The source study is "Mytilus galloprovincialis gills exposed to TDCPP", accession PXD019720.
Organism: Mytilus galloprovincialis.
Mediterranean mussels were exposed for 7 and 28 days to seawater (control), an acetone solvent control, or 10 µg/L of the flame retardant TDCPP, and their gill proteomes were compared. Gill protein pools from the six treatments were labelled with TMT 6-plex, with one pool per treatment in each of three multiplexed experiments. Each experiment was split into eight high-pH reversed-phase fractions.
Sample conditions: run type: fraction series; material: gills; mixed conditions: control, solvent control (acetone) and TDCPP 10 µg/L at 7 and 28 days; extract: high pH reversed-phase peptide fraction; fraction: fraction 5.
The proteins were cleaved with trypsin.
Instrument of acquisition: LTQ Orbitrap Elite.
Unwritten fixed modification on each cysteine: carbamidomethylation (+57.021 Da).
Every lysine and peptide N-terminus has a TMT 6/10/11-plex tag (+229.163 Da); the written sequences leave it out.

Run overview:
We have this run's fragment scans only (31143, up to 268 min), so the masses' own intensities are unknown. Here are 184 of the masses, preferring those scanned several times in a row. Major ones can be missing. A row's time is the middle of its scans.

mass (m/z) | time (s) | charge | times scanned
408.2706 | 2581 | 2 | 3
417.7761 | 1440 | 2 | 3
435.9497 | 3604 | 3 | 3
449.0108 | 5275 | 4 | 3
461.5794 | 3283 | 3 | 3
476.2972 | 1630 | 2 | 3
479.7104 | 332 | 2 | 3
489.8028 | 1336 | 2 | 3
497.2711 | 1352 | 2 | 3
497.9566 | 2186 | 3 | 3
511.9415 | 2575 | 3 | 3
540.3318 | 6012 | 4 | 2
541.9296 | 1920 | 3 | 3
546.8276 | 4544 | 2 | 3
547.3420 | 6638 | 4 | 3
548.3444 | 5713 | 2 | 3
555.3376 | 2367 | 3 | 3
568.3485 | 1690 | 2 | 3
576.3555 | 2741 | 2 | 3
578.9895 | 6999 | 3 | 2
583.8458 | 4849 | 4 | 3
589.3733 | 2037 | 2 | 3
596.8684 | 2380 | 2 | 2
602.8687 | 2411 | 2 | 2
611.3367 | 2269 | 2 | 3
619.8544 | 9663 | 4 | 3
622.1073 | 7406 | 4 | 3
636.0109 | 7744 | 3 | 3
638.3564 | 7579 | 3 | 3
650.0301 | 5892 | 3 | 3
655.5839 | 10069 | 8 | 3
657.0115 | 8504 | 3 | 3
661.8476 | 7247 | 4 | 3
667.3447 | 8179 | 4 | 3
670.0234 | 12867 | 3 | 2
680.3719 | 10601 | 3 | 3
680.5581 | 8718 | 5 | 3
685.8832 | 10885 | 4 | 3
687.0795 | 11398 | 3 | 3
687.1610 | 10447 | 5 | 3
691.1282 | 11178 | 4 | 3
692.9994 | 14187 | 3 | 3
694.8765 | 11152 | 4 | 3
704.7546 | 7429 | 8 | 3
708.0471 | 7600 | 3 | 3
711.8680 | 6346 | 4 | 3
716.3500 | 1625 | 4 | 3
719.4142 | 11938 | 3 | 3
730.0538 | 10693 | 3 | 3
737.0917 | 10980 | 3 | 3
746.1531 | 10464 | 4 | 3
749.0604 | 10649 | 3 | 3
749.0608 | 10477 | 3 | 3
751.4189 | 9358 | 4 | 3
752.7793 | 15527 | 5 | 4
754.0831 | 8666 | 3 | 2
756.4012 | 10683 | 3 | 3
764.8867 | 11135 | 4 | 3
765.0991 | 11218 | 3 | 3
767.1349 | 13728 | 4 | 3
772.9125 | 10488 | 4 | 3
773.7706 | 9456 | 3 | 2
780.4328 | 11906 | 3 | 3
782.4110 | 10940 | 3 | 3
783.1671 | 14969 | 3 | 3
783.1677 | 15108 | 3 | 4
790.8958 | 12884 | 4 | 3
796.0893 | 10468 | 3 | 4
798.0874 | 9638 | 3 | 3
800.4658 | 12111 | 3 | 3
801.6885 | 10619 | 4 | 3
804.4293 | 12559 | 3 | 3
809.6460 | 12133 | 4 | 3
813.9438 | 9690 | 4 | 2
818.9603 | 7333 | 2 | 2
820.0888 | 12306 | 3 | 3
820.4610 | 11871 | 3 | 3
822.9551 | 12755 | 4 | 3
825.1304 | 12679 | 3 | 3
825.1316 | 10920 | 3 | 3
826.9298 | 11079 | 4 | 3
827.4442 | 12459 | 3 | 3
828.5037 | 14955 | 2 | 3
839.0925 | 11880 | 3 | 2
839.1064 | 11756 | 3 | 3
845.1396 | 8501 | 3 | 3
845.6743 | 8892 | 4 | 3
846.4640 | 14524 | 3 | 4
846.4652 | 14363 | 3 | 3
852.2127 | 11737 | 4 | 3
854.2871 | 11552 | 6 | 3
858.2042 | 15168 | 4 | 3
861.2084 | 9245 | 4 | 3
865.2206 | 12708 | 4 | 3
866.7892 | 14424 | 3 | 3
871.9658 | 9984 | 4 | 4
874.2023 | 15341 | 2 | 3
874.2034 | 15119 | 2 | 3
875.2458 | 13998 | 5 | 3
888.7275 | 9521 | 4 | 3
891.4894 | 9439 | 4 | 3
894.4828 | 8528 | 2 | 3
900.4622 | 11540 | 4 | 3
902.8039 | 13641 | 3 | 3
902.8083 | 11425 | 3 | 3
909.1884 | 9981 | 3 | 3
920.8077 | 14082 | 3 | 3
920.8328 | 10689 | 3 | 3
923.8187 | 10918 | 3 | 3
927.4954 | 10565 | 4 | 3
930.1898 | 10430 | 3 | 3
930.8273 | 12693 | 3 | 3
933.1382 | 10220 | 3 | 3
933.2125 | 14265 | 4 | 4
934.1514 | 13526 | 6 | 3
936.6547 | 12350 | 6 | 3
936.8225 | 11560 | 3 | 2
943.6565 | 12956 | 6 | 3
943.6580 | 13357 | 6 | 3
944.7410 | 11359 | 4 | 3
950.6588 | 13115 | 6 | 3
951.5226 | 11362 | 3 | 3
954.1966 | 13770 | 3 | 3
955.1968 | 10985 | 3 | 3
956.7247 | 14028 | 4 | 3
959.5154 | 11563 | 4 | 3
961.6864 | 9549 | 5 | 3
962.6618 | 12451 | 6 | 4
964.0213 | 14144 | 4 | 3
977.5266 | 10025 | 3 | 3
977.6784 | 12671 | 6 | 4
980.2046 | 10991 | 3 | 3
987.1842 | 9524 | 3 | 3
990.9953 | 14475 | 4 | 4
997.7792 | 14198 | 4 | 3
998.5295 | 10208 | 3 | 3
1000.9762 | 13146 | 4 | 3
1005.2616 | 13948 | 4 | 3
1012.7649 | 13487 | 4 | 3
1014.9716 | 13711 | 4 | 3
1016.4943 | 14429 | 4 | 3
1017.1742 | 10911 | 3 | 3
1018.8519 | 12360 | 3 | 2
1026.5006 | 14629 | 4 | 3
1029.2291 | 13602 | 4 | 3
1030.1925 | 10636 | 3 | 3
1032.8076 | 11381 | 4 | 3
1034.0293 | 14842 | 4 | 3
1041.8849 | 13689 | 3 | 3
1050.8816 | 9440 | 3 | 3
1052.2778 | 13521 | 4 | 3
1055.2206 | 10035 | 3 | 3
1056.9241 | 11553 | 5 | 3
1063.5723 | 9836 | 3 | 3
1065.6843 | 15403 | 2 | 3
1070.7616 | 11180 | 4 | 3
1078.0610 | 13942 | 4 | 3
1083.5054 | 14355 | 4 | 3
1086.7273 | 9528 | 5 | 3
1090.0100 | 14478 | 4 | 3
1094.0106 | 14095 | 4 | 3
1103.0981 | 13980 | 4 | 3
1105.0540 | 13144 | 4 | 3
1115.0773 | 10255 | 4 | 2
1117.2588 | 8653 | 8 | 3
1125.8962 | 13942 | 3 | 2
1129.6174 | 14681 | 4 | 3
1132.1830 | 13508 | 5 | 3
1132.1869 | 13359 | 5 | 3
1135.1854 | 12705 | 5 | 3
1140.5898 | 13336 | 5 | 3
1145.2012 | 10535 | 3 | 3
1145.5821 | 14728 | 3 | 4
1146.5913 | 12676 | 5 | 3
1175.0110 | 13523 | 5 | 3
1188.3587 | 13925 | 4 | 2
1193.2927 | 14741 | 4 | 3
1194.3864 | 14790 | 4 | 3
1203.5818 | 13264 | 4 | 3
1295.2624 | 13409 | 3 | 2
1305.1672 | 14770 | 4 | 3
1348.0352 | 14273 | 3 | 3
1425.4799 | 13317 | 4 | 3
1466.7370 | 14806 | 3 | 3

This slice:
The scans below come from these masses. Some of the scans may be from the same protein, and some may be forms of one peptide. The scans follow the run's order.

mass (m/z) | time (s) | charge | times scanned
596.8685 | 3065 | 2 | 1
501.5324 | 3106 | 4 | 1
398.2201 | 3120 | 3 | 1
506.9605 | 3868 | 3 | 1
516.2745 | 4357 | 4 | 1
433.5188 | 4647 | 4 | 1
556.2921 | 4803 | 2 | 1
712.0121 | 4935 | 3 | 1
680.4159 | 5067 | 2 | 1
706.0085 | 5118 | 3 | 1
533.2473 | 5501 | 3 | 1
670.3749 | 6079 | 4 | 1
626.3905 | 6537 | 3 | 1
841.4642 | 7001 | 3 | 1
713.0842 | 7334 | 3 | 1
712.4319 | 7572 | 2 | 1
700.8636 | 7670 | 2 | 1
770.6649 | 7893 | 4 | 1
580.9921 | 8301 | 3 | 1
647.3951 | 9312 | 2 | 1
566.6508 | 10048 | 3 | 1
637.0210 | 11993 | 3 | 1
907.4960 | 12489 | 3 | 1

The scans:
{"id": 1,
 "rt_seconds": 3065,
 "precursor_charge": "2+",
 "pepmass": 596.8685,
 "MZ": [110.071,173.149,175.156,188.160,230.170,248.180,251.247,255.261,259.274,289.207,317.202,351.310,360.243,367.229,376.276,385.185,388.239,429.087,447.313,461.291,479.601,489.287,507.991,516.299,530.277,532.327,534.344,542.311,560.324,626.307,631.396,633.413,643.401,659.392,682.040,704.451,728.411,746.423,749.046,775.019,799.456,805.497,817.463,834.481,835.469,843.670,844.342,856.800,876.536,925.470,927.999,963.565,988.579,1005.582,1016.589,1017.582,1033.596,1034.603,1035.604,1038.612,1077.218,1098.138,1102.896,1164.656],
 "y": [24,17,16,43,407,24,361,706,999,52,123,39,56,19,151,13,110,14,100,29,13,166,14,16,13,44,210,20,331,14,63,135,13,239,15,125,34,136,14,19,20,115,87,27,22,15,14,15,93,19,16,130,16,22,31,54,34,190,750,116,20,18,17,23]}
Fragment matches:
cleaved tag	230.170
a1	289.207
b1	317.202
a2	360.243
y1	376.276
b2	388.239
y2	447.313
a3	461.291
b3	489.287
a4	532.327
y3	534.344
b4-18	542.311
b4	560.324
a5	631.396
y4	633.413
b5	659.392
y5	704.451
b6-18	728.411
b6	746.423
b7-18	799.456
y6	805.497
b7	817.463
y7	876.536
First choice: SATAVSAK
Est. probability: 99%
Other possibilities: n/a
Protein: AAA domain-containing protein (MGAL_10B041690, A0A8B6DIC5)

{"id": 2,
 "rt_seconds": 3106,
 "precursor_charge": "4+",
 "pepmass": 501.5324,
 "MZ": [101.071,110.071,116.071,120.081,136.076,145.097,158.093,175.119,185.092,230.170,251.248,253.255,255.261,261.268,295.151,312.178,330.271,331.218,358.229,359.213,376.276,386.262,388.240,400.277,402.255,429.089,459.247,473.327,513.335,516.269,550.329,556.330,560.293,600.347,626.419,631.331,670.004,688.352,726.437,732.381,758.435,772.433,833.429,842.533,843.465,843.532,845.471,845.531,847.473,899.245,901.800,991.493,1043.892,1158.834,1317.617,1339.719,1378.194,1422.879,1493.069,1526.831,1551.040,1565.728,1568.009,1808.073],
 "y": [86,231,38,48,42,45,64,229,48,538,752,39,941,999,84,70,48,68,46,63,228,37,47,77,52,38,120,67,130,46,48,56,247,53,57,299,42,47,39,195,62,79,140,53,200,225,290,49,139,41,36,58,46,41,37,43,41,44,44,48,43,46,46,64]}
Fragment matches:
Imm-Q	101.071
Imm-H	110.071
Imm-F	120.081
y1-17	158.093
y1	175.119
cleaved tag	230.170
y2-17	295.151
y2	312.178
a1	331.218
b1	359.213
y3	459.247
b6(2+)	550.329
y4	560.293
y5	631.331
y6	732.381
y7	833.429
y9	991.493
First choice: EKPAQSATTATFHR
Est. probability: 99%
Other possibilities: n/a
Protein: Uncharacterized protein (MGAL_10B092279A, A0A8B6EYB0)

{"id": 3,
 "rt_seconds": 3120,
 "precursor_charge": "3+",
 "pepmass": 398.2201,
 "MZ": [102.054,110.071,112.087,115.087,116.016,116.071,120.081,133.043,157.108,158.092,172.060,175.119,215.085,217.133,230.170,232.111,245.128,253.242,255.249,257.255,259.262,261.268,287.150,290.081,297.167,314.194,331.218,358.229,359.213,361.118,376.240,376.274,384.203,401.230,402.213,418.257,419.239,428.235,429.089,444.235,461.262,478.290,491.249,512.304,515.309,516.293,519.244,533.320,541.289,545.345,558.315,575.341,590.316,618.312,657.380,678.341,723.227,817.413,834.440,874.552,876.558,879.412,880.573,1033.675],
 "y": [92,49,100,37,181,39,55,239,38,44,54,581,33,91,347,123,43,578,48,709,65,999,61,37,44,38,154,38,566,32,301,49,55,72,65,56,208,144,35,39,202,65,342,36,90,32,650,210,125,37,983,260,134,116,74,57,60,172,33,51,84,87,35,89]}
Fragment matches:
Imm-E	102.054
Imm-R-17	112.087
Imm-F	120.081
Imm-C(cam)	133.043
y1-18	157.108
y1-17	158.092
y1	175.119
internal-PF-28	217.133
cleaved tag	230.170
internal-PF	245.128
y2-17	314.194
y2	331.218
b1	359.213
internal-PFR	401.230
y3-17	461.262
y3	478.290
a2	491.249
b2	519.244
y4-17	558.315
y4	575.341
a3	590.316
b3	618.312
y5-17	657.380
y6-17	817.413
y6	834.440
First choice: ECVPFRR
Est. probability: 99%
Other possibilities: n/a
Protein: Large ribosomal subunit protein uL22 (MGAL_10B051120, A0A8B6EA63)

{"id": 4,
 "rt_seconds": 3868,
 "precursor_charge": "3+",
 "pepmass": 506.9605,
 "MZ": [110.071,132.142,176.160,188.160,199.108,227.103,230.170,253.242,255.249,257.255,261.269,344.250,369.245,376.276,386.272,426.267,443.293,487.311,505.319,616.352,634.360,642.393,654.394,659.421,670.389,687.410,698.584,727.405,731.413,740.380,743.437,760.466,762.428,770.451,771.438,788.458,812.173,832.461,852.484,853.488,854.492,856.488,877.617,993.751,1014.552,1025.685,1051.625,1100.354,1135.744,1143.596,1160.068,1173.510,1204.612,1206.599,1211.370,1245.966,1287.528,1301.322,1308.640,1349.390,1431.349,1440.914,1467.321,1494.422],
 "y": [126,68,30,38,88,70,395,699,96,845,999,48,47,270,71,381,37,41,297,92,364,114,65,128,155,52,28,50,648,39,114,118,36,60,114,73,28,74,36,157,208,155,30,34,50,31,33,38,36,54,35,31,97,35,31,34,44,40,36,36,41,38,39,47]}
Fragment matches:
cleaved tag	230.170
y1	376.276
b1	386.272
b2-17	426.267
b2	443.293
y2-18	487.311
y2	505.319
y3-18	616.352
y3	634.360
a4	659.421
b4-17	670.389
b4	687.410
y4	731.413
a5	760.466
b5-18	770.451
b5-17	771.438
b5	788.458
y5	832.461
b7	1014.552
b8	1143.596
First choice: RGPFTPEEK
Est. probability: 99%
Other possibilities: n/a
Protein: Succinate dehydrogenase [ubiquinone] cytochrome b small subunit (MGAL_10B067815, A0A8B6C9B9)

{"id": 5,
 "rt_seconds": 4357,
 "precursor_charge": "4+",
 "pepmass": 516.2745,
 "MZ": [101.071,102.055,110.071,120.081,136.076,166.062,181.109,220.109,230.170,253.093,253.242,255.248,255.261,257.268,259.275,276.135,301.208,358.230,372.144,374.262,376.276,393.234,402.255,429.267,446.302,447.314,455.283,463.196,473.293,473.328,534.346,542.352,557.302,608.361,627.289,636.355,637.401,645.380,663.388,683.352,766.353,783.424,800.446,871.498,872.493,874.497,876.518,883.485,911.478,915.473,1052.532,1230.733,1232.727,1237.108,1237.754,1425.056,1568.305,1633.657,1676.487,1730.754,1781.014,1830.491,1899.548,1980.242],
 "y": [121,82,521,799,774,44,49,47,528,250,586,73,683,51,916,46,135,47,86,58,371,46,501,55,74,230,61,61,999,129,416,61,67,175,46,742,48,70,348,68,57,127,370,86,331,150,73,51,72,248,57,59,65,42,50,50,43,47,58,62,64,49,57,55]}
Fragment matches:
Imm-Q	101.071
Imm-E	102.055
Imm-H	110.071
Imm-F	120.081
Imm-Y	136.076
cleaved tag	230.170
internal-HD	253.093
internal-FQ	276.135
b1	301.208
a2	374.262
y1	376.276
b2	402.255
y2	447.314
b3-18	455.283
b3	473.293
y3	534.346
a4	608.361
b4	636.355
y4-18	645.380
y4	663.388
b5	783.424
y5	800.446
a6	883.485
b6	911.478
y6	915.473
y7	1052.532
First choice: ATAYFQVHDHESAK
Est. probability: 99%
Other possibilities: n/a
Protein: FK506-binding protein 4/5 (MGAL_10B038088, A0A8B6G5C9)

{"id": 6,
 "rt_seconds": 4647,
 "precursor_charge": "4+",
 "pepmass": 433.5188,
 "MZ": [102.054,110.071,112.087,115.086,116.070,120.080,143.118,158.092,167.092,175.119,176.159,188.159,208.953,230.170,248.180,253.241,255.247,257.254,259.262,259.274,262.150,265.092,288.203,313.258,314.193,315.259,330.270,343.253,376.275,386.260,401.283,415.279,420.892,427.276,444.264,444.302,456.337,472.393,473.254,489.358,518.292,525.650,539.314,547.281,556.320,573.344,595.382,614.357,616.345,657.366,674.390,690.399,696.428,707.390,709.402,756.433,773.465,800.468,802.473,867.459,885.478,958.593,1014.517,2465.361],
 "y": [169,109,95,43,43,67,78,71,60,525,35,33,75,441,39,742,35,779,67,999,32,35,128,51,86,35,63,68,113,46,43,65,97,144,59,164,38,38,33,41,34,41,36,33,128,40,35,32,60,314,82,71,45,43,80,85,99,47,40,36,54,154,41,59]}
Fragment matches:
Imm-E	102.054
Imm-R-17	112.087
y1-17	158.092
y1	175.119
cleaved tag	230.170
y2-17	314.193
a1	315.259
b1	343.253
b3(2+)	415.279
y3-17	427.276
y3	444.302
y4-17	556.320
y4	573.344
internal-KEE	616.345
y5-17	657.366
y5	674.390
y6-17	756.433
y6	773.465
y7-17	885.478
b4	958.593
y8-17	1014.517
First choice: LKEEVTEIRR
Est. probability: 99%
Other possibilities: n/a
Protein: CAP-Gly domain-containing protein (MGAL_10B088758, A0A8B6E8G8)

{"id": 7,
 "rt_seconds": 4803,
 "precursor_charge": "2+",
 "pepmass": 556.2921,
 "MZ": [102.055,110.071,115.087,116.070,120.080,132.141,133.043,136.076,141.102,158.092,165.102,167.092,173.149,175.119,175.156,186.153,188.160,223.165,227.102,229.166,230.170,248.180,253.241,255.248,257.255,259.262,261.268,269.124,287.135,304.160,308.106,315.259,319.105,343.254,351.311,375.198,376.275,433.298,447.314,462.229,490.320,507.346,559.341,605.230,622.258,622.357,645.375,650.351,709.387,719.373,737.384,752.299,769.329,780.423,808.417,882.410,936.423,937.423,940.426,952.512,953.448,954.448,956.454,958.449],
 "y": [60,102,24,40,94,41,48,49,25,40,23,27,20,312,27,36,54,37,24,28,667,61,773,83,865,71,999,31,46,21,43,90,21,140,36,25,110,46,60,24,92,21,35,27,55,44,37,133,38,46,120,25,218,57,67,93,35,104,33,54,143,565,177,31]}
Fragment matches:
Imm-E	102.055
Imm-F	120.080
Imm-C(cam)	133.043
y1-17	158.092
y1	175.119
cleaved tag	230.170
y2-17	287.135
y2	304.160
a1	315.259
internal-CSA	319.105
b1	343.254
y3	375.198
y4	462.229
b2	490.320
y5-17	605.230
y5	622.258
a3	622.357
b3	650.351
a4	709.387
b4-18	719.373
b4	737.384
y6-17	752.299
y6	769.329
a5	780.423
b5	808.417
First choice: IFCSAER
Est. probability: 99%
Other possibilities: n/a
Protein: Uncharacterized protein (MGAL_10B076943, A0A8B6DNQ8)

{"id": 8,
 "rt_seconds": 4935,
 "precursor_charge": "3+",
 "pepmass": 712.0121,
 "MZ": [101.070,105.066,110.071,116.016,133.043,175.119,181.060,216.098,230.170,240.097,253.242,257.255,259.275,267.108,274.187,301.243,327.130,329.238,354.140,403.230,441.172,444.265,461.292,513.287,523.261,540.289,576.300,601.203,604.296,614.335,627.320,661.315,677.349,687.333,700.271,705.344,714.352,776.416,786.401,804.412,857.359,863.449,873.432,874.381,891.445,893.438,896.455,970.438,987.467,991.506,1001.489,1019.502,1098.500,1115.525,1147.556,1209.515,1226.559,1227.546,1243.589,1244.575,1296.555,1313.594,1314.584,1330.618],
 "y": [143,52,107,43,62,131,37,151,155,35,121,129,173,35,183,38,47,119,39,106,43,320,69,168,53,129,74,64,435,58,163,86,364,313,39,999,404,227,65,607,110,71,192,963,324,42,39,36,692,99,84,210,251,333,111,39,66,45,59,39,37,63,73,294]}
Fragment matches:
Imm-Q	101.070
Imm-H	110.071
Imm-C(cam)	133.043
y1	175.119
internal-SQ	216.098
cleaved tag	230.170
internal-HE	267.108
y2	274.187
a1	301.243
b1	329.238
internal-SHE	354.140
y3	403.230
internal-SSHE	441.172
b2	444.265
y4-17	523.261
y4	540.289
a3	576.300
b3	604.296
y5	627.320
a4	677.349
b4-18	687.333
b4	705.344
y6	714.352
a5	776.416
b5-18	786.401
b5	804.412
y7-17	857.359
a6	863.449
b6-18	873.432
y7	874.381
b6	891.445
y8-17	970.438
y8	987.467
a7	991.506
b7-18	1001.489
b7	1019.502
y9-17	1098.500
y9	1115.525
b8	1147.556
y10-17	1226.559
y10	1243.589
y11-17	1313.594
y11	1330.618
First choice: VDCTVSQQLCSSHEVR
Est. probability: 99%
Other possibilities: n/a
Protein: Thioredoxin domain-containing protein 5 (MGAL_10B041593, A0A8B6BT38)

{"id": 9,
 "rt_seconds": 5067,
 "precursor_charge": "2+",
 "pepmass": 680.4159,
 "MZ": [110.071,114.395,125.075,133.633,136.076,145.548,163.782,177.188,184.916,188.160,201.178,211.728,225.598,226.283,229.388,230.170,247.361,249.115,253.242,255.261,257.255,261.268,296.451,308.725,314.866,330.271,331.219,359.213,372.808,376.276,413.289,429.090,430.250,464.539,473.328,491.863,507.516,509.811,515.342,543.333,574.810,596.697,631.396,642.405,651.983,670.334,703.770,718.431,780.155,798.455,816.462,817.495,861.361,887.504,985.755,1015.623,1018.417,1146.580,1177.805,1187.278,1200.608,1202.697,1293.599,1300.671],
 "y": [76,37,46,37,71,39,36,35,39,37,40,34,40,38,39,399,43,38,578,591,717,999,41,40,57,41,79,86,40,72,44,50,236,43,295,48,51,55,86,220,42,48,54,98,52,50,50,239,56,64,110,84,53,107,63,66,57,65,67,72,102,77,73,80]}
Fragment matches:
cleaved tag	230.170
a1	331.219
b1	359.213
y1	376.276
b2	430.250
y2	473.328
a3	515.342
b3	543.333
y4	631.396
b4	642.405
y5	718.431
b6-18	798.455
b6	816.462
y6	817.495
b7	887.504
First choice: EALVSSAPK
Est. probability: 99%
Other possibilities: n/a
Protein: Uncharacterized protein (MGAL_10B074033, A0A8B6GQ25)

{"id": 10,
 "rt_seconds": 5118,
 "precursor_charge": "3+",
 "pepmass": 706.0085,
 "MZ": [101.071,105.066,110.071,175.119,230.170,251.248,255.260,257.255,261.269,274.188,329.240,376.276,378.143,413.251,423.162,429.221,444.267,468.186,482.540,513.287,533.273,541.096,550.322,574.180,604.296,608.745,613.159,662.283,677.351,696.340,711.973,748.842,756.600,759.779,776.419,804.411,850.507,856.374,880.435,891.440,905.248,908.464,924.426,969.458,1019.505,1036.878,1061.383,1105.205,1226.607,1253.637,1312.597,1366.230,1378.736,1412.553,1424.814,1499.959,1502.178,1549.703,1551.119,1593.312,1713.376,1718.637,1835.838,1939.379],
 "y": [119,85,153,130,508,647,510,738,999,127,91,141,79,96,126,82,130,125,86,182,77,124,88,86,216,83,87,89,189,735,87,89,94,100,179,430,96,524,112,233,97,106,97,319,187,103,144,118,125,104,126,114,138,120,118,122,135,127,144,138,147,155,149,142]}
Fragment matches:
Imm-Q	101.071
Imm-H	110.071
y1	175.119
cleaved tag	230.170
y2	274.188
b1	329.240
internal-SS(-h2o)HE	423.162
b2	444.267
b3	604.296
y6	696.340
a5	776.419
b5	804.411
y7	856.374
b6	891.440
y8	969.458
b7	1019.505
y11	1312.597
First choice: VDCTVSQQLCSS(-h2o)HEVR
Est. probability: 45%
Other possibilities: VDCTVSQQLCS(-h2o)SHEVR (45%); none of these (10%)
The doubt is over which residue is modified.
Protein: Thioredoxin domain-containing protein 5 (MGAL_10B041593, A0A8B6BT38)

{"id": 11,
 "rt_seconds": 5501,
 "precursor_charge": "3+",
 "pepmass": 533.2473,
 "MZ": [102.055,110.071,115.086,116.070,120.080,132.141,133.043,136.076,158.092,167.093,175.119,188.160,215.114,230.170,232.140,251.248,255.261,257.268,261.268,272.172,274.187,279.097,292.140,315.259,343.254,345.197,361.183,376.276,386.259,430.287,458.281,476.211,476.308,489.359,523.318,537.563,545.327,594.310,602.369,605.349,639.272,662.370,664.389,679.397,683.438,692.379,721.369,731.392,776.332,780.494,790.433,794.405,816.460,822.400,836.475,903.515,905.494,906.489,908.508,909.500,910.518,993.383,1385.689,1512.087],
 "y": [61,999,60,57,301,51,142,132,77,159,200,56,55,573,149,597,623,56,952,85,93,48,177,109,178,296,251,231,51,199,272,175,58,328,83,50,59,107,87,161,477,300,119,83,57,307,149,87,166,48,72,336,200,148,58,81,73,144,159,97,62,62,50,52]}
Fragment matches:
Imm-E	102.055
Imm-H	110.071
Imm-F	120.080
Imm-C(cam)	133.043
Imm-Y	136.076
y1-17	158.092
y1	175.119
y2-17	215.114
cleaved tag	230.170
y2	232.140
b1	345.197
y3	361.183
a2	430.287
b2	458.281
y4	476.211
b3	605.349
y5	639.272
b4	662.370
y6	776.332
a5	794.405
b5	822.400
y8	993.383
First choice: DIFGCHYDEGR
Est. probability: 99%
Other possibilities: n/a
Protein: FAD dependent oxidoreductase domain-containing protein (MGAL_10B088719, A0A8B6E619)

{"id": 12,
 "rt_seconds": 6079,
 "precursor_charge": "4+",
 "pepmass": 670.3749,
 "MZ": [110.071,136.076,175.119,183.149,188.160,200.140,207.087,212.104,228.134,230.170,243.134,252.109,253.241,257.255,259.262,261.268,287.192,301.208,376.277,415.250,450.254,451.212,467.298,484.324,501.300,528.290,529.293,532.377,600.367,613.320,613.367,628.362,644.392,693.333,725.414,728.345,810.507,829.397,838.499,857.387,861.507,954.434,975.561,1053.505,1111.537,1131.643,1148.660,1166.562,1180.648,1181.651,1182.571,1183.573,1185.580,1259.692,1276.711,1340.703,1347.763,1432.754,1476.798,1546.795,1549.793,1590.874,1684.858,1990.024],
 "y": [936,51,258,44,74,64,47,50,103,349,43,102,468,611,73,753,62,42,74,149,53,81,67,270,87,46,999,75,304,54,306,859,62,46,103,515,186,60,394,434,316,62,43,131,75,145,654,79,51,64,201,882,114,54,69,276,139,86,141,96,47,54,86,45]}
Fragment matches:
Imm-H	110.071
Imm-Y	136.076
y1	175.119
internal-NL-28	200.140
internal-PN	212.104
internal-NL	228.134
cleaved tag	230.170
internal-LE	243.134
internal-HN	252.109
b1	301.208
b2	415.250
a3	501.300
b3	529.293
y2	532.377
a4	600.367
b4	628.362
y3-17	644.392
b5	725.414
a6	810.507
b6	838.499
b7	975.561
y7-17	1131.643
y7	1148.660
y18-18(2+)	1180.648
y8-17	1259.692
y8	1276.711
y9	1347.763
y10	1476.798
First choice: ANNVPIHNLEAQPNLYEKR
Est. probability: 99%
Other possibilities: n/a
Protein: Transporter (MGAL_10B032290, A0A8B6HK91)

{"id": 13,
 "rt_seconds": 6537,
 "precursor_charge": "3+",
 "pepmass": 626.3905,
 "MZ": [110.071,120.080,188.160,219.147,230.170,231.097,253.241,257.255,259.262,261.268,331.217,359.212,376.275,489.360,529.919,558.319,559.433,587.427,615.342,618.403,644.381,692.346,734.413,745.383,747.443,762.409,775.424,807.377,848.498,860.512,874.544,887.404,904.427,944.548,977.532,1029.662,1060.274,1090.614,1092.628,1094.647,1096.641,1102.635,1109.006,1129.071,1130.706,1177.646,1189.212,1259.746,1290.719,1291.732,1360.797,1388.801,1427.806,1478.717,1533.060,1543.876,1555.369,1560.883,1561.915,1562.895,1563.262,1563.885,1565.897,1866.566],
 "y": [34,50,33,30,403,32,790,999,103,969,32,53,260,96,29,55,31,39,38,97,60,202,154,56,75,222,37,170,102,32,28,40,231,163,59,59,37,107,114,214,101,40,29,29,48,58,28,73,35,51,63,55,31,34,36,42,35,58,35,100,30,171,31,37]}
Fragment matches:
cleaved tag	230.170
y1	376.275
y2	489.360
a1	559.433
b1	587.427
y3	618.403
y4	747.443
y5	860.512
y7	1090.614
b6	1130.706
y8	1177.646
b7	1259.746
y9	1290.719
y9 13C	1291.732
a8	1360.797
b8	1388.801
First choice: KISTEIEELK
Est. probability: 90%
Other possibilities: n/a
Protein: B box-type domain-containing protein (MGAL_10B068206, A0A8B6CRL6)

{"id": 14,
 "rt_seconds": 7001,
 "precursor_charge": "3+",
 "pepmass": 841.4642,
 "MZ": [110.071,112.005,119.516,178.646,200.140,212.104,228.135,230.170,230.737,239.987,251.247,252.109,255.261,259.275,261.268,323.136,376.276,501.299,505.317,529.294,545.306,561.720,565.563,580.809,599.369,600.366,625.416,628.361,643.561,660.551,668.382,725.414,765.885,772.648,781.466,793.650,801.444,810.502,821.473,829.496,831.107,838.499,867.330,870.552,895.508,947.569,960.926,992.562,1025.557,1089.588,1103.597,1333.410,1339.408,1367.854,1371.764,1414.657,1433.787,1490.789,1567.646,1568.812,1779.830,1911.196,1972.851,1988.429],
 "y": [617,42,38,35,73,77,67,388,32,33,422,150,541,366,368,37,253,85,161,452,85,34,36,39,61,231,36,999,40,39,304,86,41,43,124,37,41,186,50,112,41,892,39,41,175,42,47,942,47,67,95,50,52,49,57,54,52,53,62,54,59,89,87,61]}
Relative to scan 12, the neutral mass is about 156.10 Da lighter. The peaks in common include that scan's b3, b4, b5 and b6. Moved by the same mass: that scan's y2 to 376.276 (y1 here), y7 to 992.562 (y6 here).
Fragment matches:
Imm-H	110.071
internal-NL-28	200.140
internal-PN	212.104
internal-NL	228.135
cleaved tag	230.170
internal-HN	252.109
y1	376.276
a3	501.299
y2	505.317
b3	529.294
b8(2+)	545.306
a4	600.366
b4	628.361
y3	668.382
b5	725.414
y4	781.466
a6	810.502
b6-17	821.473
b6	838.499
y5	895.508
y6	992.562
y7-17	1103.597
y10	1433.787
First choice: ANNVPIHNLEAQPNLYEK
Est. probability: 99%
Other possibilities: n/a
Protein: Transporter (MGAL_10B032290, A0A8B6HK91)

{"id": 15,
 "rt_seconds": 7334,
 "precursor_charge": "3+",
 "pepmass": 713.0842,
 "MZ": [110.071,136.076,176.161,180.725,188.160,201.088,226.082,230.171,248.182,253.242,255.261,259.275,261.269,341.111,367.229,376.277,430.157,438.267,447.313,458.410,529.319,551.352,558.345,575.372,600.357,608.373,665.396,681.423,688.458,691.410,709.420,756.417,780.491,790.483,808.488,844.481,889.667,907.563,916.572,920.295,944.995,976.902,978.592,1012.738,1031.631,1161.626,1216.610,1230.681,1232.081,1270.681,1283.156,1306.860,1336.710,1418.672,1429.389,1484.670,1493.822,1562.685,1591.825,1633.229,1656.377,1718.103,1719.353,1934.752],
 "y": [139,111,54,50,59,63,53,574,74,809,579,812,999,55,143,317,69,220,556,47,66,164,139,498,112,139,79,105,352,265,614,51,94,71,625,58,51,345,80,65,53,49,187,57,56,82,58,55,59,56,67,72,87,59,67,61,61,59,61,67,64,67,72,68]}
Fragment matches:
Imm-H	110.071
internal-AE	201.088
cleaved tag	230.171
b1	367.229
y1	376.277
internal-AEND	430.157
b2	438.267
y2	447.313
b3	551.352
y3-17	558.345
y3	575.372
b4	608.373
a5	681.423
y4	688.458
b5-18	691.410
b5	709.420
a6	780.491
b6-18	790.483
b6	808.488
b7	907.563
y6	916.572
b8	978.592
y9	1230.681
b11	1336.710
First choice: HALGTVVAENDILQAK
Est. probability: 99%
Other possibilities: n/a
Protein: Calponin-homology (CH) domain-containing protein (MGAL_10B064526, A0A8B6E5J1)

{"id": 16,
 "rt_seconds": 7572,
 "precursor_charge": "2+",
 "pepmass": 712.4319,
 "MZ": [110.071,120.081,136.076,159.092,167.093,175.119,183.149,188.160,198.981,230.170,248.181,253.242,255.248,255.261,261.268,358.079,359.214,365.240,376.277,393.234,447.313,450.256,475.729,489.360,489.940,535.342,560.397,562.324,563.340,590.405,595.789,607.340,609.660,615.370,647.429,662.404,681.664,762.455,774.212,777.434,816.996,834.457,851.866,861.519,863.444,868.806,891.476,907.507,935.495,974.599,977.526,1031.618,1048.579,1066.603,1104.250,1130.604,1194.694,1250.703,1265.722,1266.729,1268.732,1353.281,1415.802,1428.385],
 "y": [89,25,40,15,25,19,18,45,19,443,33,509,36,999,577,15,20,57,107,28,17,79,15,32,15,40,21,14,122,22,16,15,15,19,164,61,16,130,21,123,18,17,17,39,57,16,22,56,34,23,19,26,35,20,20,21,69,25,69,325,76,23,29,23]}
Fragment matches:
Imm-Y	136.076
cleaved tag	230.170
a1	365.240
y1	376.277
b1	393.234
b2	450.256
y2	489.360
a3	535.342
b3	563.340
y3	590.405
y4	647.429
b4	662.404
y5	762.455
b5	777.434
b6	834.457
y6	861.519
a7	907.507
b7	935.495
y7	974.599
y8	1031.618
b8	1048.579
First choice: YGLVDGTLK
Est. probability: 99%
Other possibilities: n/a
Protein: CRAL-TRIO domain-containing protein (MGAL_10B059998, A0A8B6CI64)

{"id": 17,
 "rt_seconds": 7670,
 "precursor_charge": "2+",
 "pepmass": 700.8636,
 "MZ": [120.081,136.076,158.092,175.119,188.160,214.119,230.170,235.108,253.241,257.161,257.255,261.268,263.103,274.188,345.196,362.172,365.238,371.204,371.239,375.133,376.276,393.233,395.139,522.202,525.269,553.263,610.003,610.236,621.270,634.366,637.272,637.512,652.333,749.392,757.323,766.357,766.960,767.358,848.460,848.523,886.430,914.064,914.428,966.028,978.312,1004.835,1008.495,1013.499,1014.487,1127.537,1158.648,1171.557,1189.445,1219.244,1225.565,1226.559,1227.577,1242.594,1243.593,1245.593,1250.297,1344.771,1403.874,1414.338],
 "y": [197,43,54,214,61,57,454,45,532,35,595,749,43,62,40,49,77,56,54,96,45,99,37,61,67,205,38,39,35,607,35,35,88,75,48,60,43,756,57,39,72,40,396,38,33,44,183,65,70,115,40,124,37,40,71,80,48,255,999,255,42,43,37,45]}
Fragment matches:
Imm-F	120.081
Imm-Y	136.076
y1-17	158.092
y1	175.119
cleaved tag	230.170
y2-17	257.161
y2	274.188
internal-VDF	362.172
a1	365.238
y3-17	371.204
internal-CVD	375.133
b1	393.233
internal-CVDF	522.202
a2	525.269
b2	553.263
y5	634.366
b3	652.333
y6	749.392
b4	767.358
y7	848.460
a5	886.430
b5	914.428
y8	1008.495
b6	1013.499
b7	1127.537
First choice: YCVDFVNVR
Est. probability: 99%
Other possibilities: n/a
Protein: Transporter (MGAL_10B032290, A0A8B6HK91)

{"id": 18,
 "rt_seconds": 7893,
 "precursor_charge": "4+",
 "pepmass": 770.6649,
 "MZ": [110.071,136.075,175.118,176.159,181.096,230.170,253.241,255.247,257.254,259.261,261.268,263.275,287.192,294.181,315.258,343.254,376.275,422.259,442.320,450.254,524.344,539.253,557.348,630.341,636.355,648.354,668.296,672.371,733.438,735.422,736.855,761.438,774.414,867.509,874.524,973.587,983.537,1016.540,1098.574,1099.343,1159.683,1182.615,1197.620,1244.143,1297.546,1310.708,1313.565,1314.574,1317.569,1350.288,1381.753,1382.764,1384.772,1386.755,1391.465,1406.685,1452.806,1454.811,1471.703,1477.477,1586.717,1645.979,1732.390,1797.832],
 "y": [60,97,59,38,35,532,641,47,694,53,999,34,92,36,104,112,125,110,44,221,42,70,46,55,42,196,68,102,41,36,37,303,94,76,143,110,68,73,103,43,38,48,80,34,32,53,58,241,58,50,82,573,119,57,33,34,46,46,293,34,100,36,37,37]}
Fragment matches:
Imm-Y	136.075
y1	175.118
cleaved tag	230.170
b1	287.192
a2	422.259
b2	450.254
internal-PTLIV	524.344
y5	539.253
b4-18	630.341
internal-YKN(deam)	636.355
b4	648.354
y6	668.296
a5	733.438
internal-VYKN(deam)	735.422
b5	761.438
b6	874.524
b7	973.587
y11	1471.703
y12	1586.717
First choice: GYPTLIVYKN(deam)GEMKEEYSGGR
Est. probability: 90%
Other possibilities: n/a
Protein: Thioredoxin domain-containing protein 5 (MGAL_10B041593, A0A8B6BT38)

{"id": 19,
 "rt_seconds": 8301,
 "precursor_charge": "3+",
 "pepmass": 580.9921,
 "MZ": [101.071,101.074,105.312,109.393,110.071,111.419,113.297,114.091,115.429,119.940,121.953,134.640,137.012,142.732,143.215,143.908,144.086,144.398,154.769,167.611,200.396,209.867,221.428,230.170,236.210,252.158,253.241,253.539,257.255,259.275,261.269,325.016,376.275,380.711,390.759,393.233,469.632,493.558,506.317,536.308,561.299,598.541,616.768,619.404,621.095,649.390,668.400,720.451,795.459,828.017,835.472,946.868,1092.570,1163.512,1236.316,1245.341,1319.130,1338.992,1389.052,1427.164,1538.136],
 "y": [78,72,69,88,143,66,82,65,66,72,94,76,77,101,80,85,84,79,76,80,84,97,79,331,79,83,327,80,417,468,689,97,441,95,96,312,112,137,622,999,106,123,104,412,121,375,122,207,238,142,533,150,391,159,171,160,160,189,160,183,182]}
Fragment matches:
Imm-Q	101.071
cleaved tag	230.170
y1	376.275
y4-18(2+)	380.711
b1	393.233
b2	506.317
y2	536.308
b3	619.404
y3	649.390
b4	720.451
b5	835.472
b7	1092.570
First choice: YLLTDQELCK
Est. probability: 99%
Other possibilities: n/a
Protein: EF-hand domain-containing protein (MGAL_10B077379, A0A8B6GMK6)

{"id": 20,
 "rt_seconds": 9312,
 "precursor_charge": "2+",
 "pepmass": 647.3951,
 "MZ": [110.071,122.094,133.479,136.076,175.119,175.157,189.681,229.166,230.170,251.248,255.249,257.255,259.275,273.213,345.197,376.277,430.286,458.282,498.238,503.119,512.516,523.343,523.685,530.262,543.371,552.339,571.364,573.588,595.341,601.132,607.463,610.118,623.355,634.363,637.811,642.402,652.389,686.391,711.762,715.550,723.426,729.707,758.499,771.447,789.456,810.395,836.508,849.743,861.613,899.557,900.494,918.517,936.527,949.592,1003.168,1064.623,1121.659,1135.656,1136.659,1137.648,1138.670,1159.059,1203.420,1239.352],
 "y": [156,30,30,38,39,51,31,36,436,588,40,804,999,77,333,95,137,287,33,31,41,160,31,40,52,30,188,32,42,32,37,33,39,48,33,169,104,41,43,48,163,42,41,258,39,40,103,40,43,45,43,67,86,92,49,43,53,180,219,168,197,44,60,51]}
Fragment matches:
cleaved tag	230.170
b1	345.197
y1	376.277
a2	430.286
b2	458.282
y2	523.343
a3	543.371
b3	571.364
b4	642.402
y3	652.389
y4	723.426
b5	771.447
y5	836.508
b6-18	900.494
b6	918.517
y6	949.592
First choice: DLLAEFK
Est. probability: 99%
Other possibilities: n/a
Protein: Glutamate synthase (NADPH/NADH) (MGAL_10B036620, A0A8B6CAD4)

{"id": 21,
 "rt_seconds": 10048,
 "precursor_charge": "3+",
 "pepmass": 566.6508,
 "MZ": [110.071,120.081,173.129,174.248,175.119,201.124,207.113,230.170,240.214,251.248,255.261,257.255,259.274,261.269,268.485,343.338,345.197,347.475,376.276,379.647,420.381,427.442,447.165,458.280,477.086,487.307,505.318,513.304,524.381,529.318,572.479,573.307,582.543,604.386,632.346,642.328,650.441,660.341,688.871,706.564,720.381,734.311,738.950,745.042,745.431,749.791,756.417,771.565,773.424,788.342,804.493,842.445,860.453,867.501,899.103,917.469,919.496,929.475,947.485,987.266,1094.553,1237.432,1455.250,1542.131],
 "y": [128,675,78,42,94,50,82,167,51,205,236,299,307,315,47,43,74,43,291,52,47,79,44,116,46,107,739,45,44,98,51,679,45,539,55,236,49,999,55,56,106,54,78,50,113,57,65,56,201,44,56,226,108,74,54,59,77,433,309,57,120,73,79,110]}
Fragment matches:
Imm-F	120.081
internal-SL-28	173.129
internal-SL	201.124
cleaved tag	230.170
b1	345.197
y1	376.276
b2	458.280
y2-18	487.307
y2	505.318
b3	573.307
y3	604.386
a4	632.346
b4-18	642.328
b4	660.341
a5	745.431
b5	773.424
b6-18	842.445
b6	860.453
a7	919.496
b7-18	929.475
b7	947.485
b8	1094.553
First choice: DLDSLSSFVEK
Est. probability: 99%
Other possibilities: n/a
Protein: Thioredoxin domain-containing protein 5 (MGAL_10B041593, A0A8B6BT38)

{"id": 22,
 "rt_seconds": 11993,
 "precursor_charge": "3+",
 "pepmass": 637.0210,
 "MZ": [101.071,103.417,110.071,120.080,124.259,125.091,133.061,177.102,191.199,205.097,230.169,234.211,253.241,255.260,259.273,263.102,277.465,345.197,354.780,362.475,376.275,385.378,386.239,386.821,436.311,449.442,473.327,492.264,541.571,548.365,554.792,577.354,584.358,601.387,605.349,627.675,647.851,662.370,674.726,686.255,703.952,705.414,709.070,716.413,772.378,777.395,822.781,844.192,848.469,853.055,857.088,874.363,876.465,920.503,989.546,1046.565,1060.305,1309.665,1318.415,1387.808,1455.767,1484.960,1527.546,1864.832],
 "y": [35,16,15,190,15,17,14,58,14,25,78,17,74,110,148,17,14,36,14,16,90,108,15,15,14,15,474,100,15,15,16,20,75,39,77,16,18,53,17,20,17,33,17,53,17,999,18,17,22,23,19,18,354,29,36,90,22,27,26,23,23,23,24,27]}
Fragment matches:
Imm-Q	101.071
Imm-F	120.080
internal-GF-28	177.102
internal-GF	205.097
cleaved tag	230.169
internal-FD	263.102
b1	345.197
y1	376.275
y2	473.327
b2	492.264
a3	577.354
y3-17	584.358
y3	601.387
b3	605.349
b4	662.370
y4	716.413
b5	777.395
a6	848.469
b6	876.465
y6	920.503
b7	989.546
b8	1046.565
First choice: DFIGDVLGFDQPK
Est. probability: 99%
Other possibilities: n/a
Protein: CAP-Gly domain-containing protein (MGAL_10B088758, A0A8B6E8G8)

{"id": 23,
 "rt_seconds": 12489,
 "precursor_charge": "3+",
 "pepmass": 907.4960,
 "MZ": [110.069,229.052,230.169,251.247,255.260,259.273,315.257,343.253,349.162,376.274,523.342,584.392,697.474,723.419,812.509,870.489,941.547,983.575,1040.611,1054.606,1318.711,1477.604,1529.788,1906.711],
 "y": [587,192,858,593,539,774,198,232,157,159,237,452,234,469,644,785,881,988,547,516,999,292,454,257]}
Fragment matches:
Imm-H	110.069
cleaved tag	230.169
a1	315.257
b1	343.253
internal-PNH	349.162
y1	376.274
y2	523.342
b3	584.392
b4	697.474
y4	723.419
b5	812.509
y5	870.489
b6	941.547
y6	983.575
b7	1040.611
y7	1054.606
b9	1318.711
b11	1529.788
First choice: LLQLDEVYDPNHALFAEFK
Est. probability: 99%
Other possibilities: n/a
Protein: Arf-GAP with Rho-GAP domain, ANK repeat and PH domain-containing protein 2 (MGAL_10B001429, A0A8B6EBX3)

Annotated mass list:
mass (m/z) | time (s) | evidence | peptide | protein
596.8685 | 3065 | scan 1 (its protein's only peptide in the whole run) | SATAVSAK | AAA domain-containing protein (A0A8B6DIC5) (rests on one peptide)
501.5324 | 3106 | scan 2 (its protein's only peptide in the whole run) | EKPAQSATTATFHR | Uncharacterized protein (A0A8B6EYB0) (rests on one peptide)
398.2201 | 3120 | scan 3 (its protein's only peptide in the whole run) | ECVPFRR | Large ribosomal subunit protein uL22 (A0A8B6EA63) (rests on one peptide)
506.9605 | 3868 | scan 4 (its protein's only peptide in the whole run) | RGPFTPEEK | Succinate dehydrogenase [ubiquinone] cytochrome b small subunit (A0A8B6C9B9) (rests on one peptide)
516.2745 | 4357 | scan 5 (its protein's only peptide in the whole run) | ATAYFQVHDHESAK | FK506-binding protein 4/5 (A0A8B6G5C9) (rests on one peptide)
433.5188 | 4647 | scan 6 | LKEEVTEIRR | CAP-Gly domain-containing protein (A0A8B6E8G8)
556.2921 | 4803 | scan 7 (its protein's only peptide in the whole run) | IFCSAER | Uncharacterized protein (A0A8B6DNQ8) (rests on one peptide)
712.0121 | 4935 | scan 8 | VDCTVSQQLCSSHEVR | Thioredoxin domain-containing protein 5 (A0A8B6BT38)
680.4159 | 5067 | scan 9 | EALVSSAPK | Uncharacterized protein (A0A8B6GQ25)
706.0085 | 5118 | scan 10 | VDCTVSQQLCSS(-h2o)HEVR (site uncertain) | Thioredoxin domain-containing protein 5 (A0A8B6BT38)
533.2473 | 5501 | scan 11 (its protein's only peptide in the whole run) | DIFGCHYDEGR | FAD dependent oxidoreductase domain-containing protein (A0A8B6E619) (rests on one peptide)
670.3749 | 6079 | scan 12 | ANNVPIHNLEAQPNLYEKR | Transporter (A0A8B6HK91)
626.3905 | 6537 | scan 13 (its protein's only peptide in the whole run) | KISTEIEELK | B box-type domain-containing protein (A0A8B6CRL6) (rests on one peptide)
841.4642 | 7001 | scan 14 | ANNVPIHNLEAQPNLYEK | Transporter (A0A8B6HK91)
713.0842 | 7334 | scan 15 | HALGTVVAENDILQAK | Calponin-homology (CH) domain-containing protein (A0A8B6E5J1)
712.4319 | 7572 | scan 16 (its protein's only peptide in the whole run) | YGLVDGTLK | CRAL-TRIO domain-containing protein (A0A8B6CI64) (rests on one peptide)
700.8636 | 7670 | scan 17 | YCVDFVNVR | Transporter (A0A8B6HK91)
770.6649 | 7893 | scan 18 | GYPTLIVYKN(deam)GEMKEEYSGGR | Thioredoxin domain-containing protein 5 (A0A8B6BT38)
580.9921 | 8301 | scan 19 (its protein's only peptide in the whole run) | YLLTDQELCK | EF-hand domain-containing protein (A0A8B6GMK6) (rests on one peptide)
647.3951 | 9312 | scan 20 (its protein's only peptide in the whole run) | DLLAEFK | Glutamate synthase (NADPH/NADH) (A0A8B6CAD4) (rests on one peptide)
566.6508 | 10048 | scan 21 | DLDSLSSFVEK | Thioredoxin domain-containing protein 5 (A0A8B6BT38)
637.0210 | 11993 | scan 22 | DFIGDVLGFDQPK | CAP-Gly domain-containing protein (A0A8B6E8G8)
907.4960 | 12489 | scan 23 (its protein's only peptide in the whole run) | LLQLDEVYDPNHALFAEFK | Arf-GAP with Rho-GAP domain, ANK repeat and PH domain-containing protein 2 (A0A8B6EBX3) (rests on one peptide)

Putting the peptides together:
- Scans 6 and 22: 2 peptides of CAP-Gly domain-containing protein (MGAL_10B088758, A0A8B6E8G8). These scans cover residues 487-499 and 1038-1047 of its 1690 residues.
- Scans 8, 10, 18 and 21: 3 peptides of Thioredoxin domain-containing protein 5 (MGAL_10B041593, A0A8B6BT38). These scans cover residues 205-220, 351-371 and 496-506 of its 517 residues.
- Scans 12, 14 and 17: 3 peptides of Transporter (MGAL_10B032290, A0A8B6HK91). These scans cover residues 151-159 and 603-621 of its 635 residues.